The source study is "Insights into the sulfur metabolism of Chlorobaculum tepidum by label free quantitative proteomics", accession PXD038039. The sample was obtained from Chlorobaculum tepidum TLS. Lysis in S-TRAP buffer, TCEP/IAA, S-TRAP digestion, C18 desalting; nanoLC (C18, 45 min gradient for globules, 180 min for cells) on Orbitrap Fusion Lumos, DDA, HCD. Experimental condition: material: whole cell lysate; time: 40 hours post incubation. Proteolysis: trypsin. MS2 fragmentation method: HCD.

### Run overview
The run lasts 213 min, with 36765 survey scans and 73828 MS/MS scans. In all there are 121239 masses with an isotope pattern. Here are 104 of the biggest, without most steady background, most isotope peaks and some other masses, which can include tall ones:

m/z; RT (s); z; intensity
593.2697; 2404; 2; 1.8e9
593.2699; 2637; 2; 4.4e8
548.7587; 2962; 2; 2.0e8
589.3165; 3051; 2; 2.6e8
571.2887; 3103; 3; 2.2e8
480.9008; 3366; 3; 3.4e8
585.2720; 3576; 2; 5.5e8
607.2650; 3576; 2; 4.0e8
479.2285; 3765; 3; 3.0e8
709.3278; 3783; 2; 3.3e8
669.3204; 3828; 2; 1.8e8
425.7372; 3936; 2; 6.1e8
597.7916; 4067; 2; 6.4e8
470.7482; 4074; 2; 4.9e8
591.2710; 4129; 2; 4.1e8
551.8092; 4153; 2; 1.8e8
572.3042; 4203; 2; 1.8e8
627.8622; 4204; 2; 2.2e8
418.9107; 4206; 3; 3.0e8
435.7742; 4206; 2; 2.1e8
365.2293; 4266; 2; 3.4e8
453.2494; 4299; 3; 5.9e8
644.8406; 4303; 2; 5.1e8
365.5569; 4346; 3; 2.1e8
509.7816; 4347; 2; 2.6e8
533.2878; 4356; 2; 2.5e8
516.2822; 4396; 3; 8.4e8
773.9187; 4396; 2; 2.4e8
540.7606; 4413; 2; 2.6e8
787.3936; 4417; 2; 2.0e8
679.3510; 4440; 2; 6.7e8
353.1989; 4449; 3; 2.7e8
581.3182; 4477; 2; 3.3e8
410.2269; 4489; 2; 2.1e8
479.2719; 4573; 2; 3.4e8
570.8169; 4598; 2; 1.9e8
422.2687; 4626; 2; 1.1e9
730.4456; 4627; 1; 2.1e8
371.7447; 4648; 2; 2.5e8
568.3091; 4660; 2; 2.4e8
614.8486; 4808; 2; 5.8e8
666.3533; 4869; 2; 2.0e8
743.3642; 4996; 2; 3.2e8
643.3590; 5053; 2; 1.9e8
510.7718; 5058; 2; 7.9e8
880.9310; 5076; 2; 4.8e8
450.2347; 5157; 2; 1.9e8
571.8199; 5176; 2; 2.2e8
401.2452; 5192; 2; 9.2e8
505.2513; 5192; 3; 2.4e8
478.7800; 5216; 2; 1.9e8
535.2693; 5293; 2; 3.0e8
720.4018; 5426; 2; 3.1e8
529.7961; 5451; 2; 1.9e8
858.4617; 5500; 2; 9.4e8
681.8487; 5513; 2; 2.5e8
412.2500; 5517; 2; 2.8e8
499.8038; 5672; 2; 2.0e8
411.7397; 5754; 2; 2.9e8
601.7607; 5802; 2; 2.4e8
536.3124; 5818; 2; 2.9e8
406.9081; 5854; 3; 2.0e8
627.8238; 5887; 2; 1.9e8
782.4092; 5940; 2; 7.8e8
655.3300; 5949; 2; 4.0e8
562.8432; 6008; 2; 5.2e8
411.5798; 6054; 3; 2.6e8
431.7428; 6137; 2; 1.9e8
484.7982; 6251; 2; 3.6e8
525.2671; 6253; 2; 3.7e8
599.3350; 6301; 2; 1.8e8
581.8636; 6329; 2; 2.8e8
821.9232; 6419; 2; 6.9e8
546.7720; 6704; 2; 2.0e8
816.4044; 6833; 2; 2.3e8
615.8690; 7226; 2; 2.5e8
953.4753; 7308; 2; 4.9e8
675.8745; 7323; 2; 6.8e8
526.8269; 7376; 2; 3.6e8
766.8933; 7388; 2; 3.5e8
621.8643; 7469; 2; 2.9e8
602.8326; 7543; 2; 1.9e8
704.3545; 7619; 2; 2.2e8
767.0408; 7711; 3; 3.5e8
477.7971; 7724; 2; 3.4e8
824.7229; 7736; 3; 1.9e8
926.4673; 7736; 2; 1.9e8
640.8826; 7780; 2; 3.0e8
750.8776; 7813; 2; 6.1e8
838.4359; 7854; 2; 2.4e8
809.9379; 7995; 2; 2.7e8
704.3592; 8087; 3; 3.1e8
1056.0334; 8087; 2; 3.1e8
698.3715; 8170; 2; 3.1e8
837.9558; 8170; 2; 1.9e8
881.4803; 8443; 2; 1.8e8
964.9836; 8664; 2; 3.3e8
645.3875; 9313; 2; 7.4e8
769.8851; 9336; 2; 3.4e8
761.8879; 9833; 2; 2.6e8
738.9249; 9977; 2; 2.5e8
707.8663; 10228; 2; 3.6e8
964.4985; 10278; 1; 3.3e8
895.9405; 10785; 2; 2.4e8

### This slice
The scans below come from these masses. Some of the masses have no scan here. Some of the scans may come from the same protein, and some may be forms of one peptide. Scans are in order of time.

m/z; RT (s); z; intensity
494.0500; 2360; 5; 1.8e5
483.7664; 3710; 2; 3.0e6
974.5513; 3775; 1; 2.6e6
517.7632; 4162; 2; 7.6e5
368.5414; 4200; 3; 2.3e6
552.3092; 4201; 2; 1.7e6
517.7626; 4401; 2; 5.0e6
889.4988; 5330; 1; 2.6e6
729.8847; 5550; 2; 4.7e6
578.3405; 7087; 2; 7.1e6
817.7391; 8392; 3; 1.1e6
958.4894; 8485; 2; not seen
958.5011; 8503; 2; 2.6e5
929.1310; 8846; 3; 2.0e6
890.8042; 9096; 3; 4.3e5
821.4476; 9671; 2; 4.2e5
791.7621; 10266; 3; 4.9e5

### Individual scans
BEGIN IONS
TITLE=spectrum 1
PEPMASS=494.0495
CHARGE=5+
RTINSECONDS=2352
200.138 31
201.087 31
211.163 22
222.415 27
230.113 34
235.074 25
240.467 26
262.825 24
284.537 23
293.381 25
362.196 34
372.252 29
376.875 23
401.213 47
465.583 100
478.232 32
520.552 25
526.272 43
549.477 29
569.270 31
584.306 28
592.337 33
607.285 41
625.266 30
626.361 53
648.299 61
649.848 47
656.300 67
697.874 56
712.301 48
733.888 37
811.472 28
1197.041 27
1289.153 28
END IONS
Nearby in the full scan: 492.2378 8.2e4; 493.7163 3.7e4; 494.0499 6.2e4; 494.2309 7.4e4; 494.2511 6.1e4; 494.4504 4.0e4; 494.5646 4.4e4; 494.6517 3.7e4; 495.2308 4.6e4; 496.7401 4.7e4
Peak assignments:
mz,ion
401.21,y3 +PER
626.36,y5 +PK
811.47,y7 +GK
697.87,y12^2+
465.58,y12^3+
201.09,b2 +AE
Call: AETQQSNIEAPDNEKGKPKPER - about even
Source protein: Multidrug resistance protein A (emrA, Q8KG63), if the peptide is right
Likely interfering peptide: KNDPGGSLSM(ox)SM(ox)PK/3 at m/z 494.23, with y4 478.23, b6 569.27, y5 625.27, b7 656.30, y6 712.30

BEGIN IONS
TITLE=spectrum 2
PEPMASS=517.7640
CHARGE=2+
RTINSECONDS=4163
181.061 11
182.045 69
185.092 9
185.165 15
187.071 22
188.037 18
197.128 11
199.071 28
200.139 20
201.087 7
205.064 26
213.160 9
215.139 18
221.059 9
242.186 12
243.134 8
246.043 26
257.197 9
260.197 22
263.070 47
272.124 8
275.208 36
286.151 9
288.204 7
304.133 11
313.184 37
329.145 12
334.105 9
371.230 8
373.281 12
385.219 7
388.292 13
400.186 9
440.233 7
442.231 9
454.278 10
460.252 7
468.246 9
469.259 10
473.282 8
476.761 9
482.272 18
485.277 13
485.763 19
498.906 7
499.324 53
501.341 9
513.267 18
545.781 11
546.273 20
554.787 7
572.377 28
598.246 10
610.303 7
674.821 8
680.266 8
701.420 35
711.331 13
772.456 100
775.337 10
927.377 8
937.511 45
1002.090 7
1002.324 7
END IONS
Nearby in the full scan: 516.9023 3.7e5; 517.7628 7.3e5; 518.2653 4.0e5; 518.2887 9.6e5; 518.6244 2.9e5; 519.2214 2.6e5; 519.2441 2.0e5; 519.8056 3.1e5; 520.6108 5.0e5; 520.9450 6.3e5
Peak assignments:
mz,ion
260.20,y2 +LK
373.28,y3 +L
501.34,y4 +Q
572.38,y5 +A
701.42,y6 +E
772.46,y7 +A
460.25,y8^2+ +M(ox)
263.07,b2 +DM(ox)
334.11,b3 +A
775.34,b7
242.19,y2-18
199.07,b2-64
598.25,b6-64
711.33,b7-64
485.76,parent-64^2+
272.12,internal-AEA
329.15,internal-EAQ
400.19,internal-AEAQ
442.23,internal-EAQL
Call: DM(ox)AEAQLLK - almost certain
Source protein: Multidrug resistance protein A (emrA, Q8KG63)
Likely interfering peptide: GM(ox)VIAKPGSITPHTK/3 at m/z 518.29, with b2 205.06, b3 304.13, y3 385.22, y4 482.27, y9 937.51

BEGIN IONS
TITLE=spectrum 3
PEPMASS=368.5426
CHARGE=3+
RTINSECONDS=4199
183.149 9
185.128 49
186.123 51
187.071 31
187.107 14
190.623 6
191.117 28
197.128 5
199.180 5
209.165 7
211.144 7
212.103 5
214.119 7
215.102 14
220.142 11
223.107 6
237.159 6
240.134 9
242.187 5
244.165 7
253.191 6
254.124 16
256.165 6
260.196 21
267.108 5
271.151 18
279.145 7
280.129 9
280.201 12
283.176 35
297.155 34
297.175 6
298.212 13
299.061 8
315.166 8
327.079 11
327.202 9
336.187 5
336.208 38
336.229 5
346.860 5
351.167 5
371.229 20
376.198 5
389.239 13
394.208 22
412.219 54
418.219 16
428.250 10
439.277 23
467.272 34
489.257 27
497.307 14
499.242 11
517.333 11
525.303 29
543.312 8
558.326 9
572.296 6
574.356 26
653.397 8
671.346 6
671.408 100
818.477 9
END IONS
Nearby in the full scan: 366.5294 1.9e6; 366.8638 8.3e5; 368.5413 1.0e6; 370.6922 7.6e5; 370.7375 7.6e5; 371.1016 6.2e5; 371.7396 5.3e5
Peak assignments:
mz,ion
260.20,y2 +LK
389.24,y3 +E
517.33,y4 +K
574.36,y5 +G
671.41,y6 +P
336.21,y6^2+
818.48,y7 +F
297.18,y8^3+ +A
215.10,b2 +VD
242.19,y2-18
371.23,y3-18
653.40,y6-18
327.20,y6-18^2+
187.11,a2
283.18,internal-PGK
297.16,internal-GKE-18
315.17,internal-GKE
412.22,internal-PGKE
428.25,internal-GKEL
525.30,internal-PGKEL
Call: VDAFPGKELK - almost certain
Source protein: Multidrug resistance protein A (emrA, Q8KG63)

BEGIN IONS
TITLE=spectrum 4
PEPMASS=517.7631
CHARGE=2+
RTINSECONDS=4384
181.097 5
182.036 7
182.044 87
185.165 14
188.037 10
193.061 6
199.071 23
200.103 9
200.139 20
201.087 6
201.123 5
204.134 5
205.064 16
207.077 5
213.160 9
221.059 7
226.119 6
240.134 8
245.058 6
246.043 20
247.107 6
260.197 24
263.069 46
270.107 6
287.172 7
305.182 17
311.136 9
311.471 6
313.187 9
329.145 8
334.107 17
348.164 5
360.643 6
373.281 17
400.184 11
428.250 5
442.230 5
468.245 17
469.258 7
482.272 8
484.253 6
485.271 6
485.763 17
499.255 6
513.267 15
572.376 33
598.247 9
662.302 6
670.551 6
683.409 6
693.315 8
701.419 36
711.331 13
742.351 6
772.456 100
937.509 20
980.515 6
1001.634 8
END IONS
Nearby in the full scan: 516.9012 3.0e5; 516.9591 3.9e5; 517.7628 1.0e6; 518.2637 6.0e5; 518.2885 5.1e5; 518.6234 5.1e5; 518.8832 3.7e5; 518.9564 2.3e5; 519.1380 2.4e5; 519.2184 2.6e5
Same precursor as scan 2, but 4 min later. The peaks in common include scan 2's b2, b3, y2, y3, y5, y6 and y7.
Peak assignments:
mz,ion
260.20,y2 +LK
373.28,y3 +L
572.38,y5 +AQ
701.42,y6 +E
772.46,y7 +A
263.07,b2 +DM(ox)
334.11,b3 +A
683.41,y6-18
199.07,b2-64
245.06,b2-18
270.11,b3-64
598.25,b6-64
711.33,b7-64
485.76,parent-64^2+
311.14,internal-EAQ-18
313.19,internal-AQL
329.15,internal-EAQ
400.18,internal-AEAQ
442.23,internal-EAQL
Call: DM(ox)AEAQLLK - almost certain
Source protein: Multidrug resistance protein A (emrA, Q8KG63)

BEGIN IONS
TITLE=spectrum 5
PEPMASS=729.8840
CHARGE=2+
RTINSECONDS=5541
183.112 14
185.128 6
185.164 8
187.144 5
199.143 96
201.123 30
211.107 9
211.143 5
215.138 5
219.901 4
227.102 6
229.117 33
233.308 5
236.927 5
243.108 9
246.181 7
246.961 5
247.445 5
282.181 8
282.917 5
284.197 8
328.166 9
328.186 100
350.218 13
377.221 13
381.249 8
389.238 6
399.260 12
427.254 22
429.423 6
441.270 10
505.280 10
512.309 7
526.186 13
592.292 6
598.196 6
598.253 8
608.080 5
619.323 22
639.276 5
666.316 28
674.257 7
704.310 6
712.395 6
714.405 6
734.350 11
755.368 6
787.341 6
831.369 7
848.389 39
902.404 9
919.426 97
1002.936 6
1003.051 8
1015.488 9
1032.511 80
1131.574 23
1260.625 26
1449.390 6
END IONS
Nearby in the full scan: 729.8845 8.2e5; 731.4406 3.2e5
Peak assignments:
mz,ion
246.18,y2 +VK
377.22,y3 +M
505.28,y4 +Q
619.32,y5 +N
734.35,y6 +D
848.39,y7 +N
919.43,y8 +A
1032.51,y9 +L
1131.57,y10 +V
1260.63,y11 +E
199.14,b2 +VV
328.19,b3 +E
427.25,b4 +V
831.37,y7-17
902.40,y8-17
1015.49,y9-17
399.26,a4
185.13,internal-LA
201.12,internal-VE-28
211.11,internal-VE-18
229.12,internal-VE
243.11,internal-NQ
284.20,internal-VLA
441.27,internal-VEVL
Call: VVEVLANDNQMVK - almost certain
Source protein: Multidrug resistance protein A (emrA, Q8KG63)

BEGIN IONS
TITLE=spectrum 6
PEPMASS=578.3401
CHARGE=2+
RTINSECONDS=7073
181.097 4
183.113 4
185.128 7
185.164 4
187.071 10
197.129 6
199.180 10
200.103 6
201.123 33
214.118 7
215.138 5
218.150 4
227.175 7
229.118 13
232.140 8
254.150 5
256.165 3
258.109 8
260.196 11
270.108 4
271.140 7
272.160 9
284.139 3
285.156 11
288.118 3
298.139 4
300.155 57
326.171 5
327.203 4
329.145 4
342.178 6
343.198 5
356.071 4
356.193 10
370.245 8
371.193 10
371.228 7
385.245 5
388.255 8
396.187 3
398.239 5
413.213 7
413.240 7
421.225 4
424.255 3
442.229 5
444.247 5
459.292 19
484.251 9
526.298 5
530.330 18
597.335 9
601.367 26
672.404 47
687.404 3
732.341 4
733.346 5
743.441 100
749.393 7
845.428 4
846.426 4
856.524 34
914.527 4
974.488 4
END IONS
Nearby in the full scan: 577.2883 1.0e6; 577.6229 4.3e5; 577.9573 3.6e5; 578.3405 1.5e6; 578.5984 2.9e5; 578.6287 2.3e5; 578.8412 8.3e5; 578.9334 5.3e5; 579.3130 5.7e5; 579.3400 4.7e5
Peak assignments:
mz,ion
260.20,y2 +IK
388.26,y3 +Q
459.29,y4 +A
530.33,y5 +A
601.37,y6 +A
672.40,y7 +A
743.44,y8 +A
856.52,y9 +I
187.07,b2 +AD
300.16,b3 +I
413.24,b4 +I
370.25,y3-18
371.23,y3-17
272.16,a3
385.25,a4
185.13,internal-IA
199.18,internal-II-28
200.10,internal-AQ
201.12,internal-DI-28
214.12,internal-AAA
227.18,internal-II
229.12,internal-DI
256.17,internal-IAA
271.14,internal-AAQ
285.16,internal-AAAA
327.20,internal-IAAA
342.18,internal-AAAQ
Call: ADIIAAAAAQIK - almost certain
Source protein: Multidrug resistance protein A (emrA, Q8KG63)

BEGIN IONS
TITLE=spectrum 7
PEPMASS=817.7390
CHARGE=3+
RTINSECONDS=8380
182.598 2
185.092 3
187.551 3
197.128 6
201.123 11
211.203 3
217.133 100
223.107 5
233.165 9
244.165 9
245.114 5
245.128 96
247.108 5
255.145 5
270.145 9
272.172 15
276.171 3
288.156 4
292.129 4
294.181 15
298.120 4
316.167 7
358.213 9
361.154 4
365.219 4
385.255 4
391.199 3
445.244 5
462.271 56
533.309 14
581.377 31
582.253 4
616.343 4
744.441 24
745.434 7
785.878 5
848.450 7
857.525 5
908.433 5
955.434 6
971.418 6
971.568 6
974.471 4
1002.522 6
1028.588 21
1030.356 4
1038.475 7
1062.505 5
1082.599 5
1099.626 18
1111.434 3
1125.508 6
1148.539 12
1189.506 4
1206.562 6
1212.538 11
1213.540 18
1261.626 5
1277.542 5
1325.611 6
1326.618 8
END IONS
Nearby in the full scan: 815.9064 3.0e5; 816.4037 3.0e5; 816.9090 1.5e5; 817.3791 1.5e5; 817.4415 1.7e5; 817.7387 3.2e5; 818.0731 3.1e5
Peak assignments:
mz,ion
272.17,y2 +PR
385.26,y3 +I
581.38,y5 +PV
744.44,y6 +Y
857.53,y7 +I
971.57,y8 +N
1028.59,y9 +G
1099.63,y10 +A
201.12,b2 +SL
288.16,b3 +S
1111.43,b10
255.15,y2-17
1082.60,y10-17
270.15,b3-18
391.20,internal-NIY
Call: SLSYEETDDAQIAGNIYPVIPR - almost certain
Source protein: Multidrug resistance protein A (emrA, Q8KG63)

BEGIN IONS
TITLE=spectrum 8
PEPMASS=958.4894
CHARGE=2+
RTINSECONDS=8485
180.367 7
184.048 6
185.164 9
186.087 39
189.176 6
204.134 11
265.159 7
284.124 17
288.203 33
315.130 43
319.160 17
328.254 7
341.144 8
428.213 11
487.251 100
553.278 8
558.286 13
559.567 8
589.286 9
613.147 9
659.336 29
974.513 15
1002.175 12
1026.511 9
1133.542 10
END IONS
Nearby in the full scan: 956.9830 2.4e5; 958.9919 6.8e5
Peak assignments:
mz,ion
204.13,y2 +GK
319.16,y3 +D
487.25,y5 +PA
558.29,y6 +A
659.34,y7 +T
974.51,y10 +TTI
186.09,b2 +NA
315.13,b3 +E
428.21,b4 +L
284.12,internal-PAD
341.14,internal-PADG
Call: NAELQLSWTTITAPADGK - almost certain
Source protein: Multidrug resistance protein A (emrA, Q8KG63)

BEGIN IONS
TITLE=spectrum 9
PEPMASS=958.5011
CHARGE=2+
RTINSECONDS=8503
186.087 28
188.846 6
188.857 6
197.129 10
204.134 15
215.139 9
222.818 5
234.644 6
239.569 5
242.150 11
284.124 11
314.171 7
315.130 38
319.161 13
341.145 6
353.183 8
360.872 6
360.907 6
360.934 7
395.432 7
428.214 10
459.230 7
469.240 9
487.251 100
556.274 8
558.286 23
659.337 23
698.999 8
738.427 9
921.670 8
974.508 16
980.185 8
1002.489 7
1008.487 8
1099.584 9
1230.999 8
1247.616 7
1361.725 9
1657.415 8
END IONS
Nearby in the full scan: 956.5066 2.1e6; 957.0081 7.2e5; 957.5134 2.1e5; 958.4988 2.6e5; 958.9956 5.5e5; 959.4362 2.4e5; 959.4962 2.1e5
The same precursor as scan 8 and at about the same time. Recurring here: scan 8's b3, b4, y2, y3, y5, y6, y7 and y10.
Peak assignments:
mz,ion
204.13,y2 +GK
319.16,y3 +D
487.25,y5 +PA
558.29,y6 +A
659.34,y7 +T
974.51,y10 +TTI
1247.62,y12 +SW
186.09,b2 +NA
315.13,b3 +E
428.21,b4 +L
556.27,b5 +Q
469.24,y5-18
197.13,internal-TI-18
215.14,internal-TI
242.15,internal-LQ
284.12,internal-PAD
314.17,internal-AEL
341.15,internal-PADG
Call: NAELQLSWTTITAPADGK - highly likely
Source protein: Multidrug resistance protein A (emrA, Q8KG63)

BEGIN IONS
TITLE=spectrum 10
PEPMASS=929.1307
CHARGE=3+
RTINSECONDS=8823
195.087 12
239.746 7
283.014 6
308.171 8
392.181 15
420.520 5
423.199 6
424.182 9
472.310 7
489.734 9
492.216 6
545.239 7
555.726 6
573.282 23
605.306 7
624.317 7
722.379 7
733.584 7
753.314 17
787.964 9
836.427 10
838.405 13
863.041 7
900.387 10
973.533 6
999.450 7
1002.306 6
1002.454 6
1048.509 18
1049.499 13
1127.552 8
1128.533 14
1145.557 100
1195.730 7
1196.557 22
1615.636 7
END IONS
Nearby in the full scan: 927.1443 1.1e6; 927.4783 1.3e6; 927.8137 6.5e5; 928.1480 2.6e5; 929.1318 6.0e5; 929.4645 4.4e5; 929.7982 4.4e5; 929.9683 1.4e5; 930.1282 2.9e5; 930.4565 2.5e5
Peak assignments:
mz,ion
722.38,y7
836.43,y8 +N
1048.51,y10 +PD
1145.56,y11 +P
573.28,y11^2+
195.09,b2 +GH
308.17,b3 +I
423.20,b4 +D
838.41,b9
1196.56,b13
1127.55,y11-18
1128.53,y11-17
492.22,b5-18
605.31,b6-18
489.73,b11-18^2+
1049.50,b12-18
424.18,internal-PPDN
Call: GHIDSISAGTGAEFALLPPDNASGNFVK - highly likely
Source protein: Multidrug resistance protein A (emrA, Q8KG63)

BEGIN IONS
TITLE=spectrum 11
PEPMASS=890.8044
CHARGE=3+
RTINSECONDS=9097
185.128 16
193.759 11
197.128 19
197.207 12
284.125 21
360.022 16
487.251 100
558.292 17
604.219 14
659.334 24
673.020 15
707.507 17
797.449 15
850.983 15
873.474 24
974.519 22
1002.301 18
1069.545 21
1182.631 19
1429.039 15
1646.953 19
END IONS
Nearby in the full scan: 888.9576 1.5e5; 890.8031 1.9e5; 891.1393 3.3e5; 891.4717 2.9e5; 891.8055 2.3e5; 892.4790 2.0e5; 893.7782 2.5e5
Relative to scan 9, the neutral mass is about 754.40 Da heavier. Shared peaks include that scan's y5, y6, y7 and y10. Moved by the same mass: that scan's b3 to 1069.55 (b10 here), b4 to 1182.63 (b11 here).
Peak assignments:
mz,ion
487.25,y5
558.29,y6 +A
659.33,y7 +T
873.47,y9 +TI
974.52,y10 +T
185.13,b2 +LA
1069.55,b10
1182.63,b11 +L
284.13,internal-PAD
Call: LAEAELKNAELQLSWTTITAPADGK - highly likely
Source protein: Multidrug resistance protein A (emrA, Q8KG63)

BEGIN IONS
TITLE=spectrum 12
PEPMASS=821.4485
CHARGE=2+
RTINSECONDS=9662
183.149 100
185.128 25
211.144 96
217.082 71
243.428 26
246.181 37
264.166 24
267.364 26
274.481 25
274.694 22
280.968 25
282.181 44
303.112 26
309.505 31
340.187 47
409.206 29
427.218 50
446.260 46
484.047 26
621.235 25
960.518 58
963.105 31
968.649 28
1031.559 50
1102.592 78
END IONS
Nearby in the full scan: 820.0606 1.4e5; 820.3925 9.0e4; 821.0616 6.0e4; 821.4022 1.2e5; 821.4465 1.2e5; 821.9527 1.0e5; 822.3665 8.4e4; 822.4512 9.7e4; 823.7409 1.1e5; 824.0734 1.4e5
Peak assignments:
mz,ion
246.18,y2 +VK
446.26,y4 +AE
960.52,y9
1031.56,y10 +A
1102.59,y11 +A
217.08,b2 +TD
427.22,b4 +LP
409.21,b4-18
183.15,internal-LP-28
185.13,internal-LA
211.14,internal-LP
282.18,internal-PLA
303.11,internal-GMN
Call: TDLPLAAGMNVIAEVK - highly likely
Source protein: Multidrug resistance protein A (emrA, Q8KG63)

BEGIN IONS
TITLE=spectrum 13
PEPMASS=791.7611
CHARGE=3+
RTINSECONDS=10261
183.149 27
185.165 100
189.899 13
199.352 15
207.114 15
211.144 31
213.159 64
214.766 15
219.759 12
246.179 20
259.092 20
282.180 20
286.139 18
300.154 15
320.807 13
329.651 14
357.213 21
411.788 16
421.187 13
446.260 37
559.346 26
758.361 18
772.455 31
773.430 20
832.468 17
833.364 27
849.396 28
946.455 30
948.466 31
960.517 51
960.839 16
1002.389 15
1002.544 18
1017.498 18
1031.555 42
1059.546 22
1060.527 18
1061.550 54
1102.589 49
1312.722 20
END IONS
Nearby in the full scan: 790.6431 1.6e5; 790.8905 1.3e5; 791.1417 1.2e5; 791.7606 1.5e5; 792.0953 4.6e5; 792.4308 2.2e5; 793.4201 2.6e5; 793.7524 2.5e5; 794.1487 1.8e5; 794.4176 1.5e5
Against scan 12, this peptide measures about 731.38 Da heavier. Recurring here: that scan's y2, y4, y9, y10 and y11. Moved by the same mass: that scan's b2 to 948.47 (b8 here).
Peak assignments:
mz,ion
246.18,y2 +VK
446.26,y4 +AE
559.35,y5 +I
772.46,y7 +NV
960.52,y9 +GM
1031.56,y10 +A
1102.59,y11 +A
1312.72,y13 +PL
213.16,b2 +IV
948.47,b8
1061.55,b9 +L
357.21,y3-18
185.17,a2
183.15,internal-LP-28
211.14,internal-LP
282.18,internal-PLA
300.15,internal-AEV
Call: IVFDEKTDLPLAAGMNVIAEVK - highly likely
Source protein: Multidrug resistance protein A (emrA, Q8KG63)

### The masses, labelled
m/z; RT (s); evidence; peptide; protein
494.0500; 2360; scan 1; AETQQSNIEAPDNEKGKPKPER (uncertain); emrA, if the peptide is right
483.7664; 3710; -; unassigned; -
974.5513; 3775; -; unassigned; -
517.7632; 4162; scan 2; DM(ox)AEAQLLK; emrA
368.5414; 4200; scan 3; VDAFPGKELK; emrA
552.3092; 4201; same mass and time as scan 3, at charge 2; VDAFPGKELK; emrA
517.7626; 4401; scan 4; DM(ox)AEAQLLK; emrA
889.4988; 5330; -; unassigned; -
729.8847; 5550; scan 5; VVEVLANDNQMVK; emrA
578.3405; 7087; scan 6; ADIIAAAAAQIK; emrA
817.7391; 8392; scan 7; SLSYEETDDAQIAGNIYPVIPR; emrA
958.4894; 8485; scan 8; NAELQLSWTTITAPADGK; emrA
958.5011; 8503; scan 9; NAELQLSWTTITAPADGK; emrA
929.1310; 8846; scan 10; GHIDSISAGTGAEFALLPPDNASGNFVK; emrA
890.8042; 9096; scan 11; LAEAELKNAELQLSWTTITAPADGK; emrA
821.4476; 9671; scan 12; TDLPLAAGMNVIAEVK; emrA
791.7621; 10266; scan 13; IVFDEKTDLPLAAGMNVIAEVK; emrA

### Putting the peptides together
- Scans 2, 3, 4, 5, 6, 7, 8, 9, 10, 11, 12 and 13: 10 peptides of Multidrug resistance protein A (emrA, Q8KG63). These scans cover residues 49-70, 75-87, 105-113, 123-134, 186-210, 261-298 and 307-328 of its 330 residues. Scan 1 may belong here too.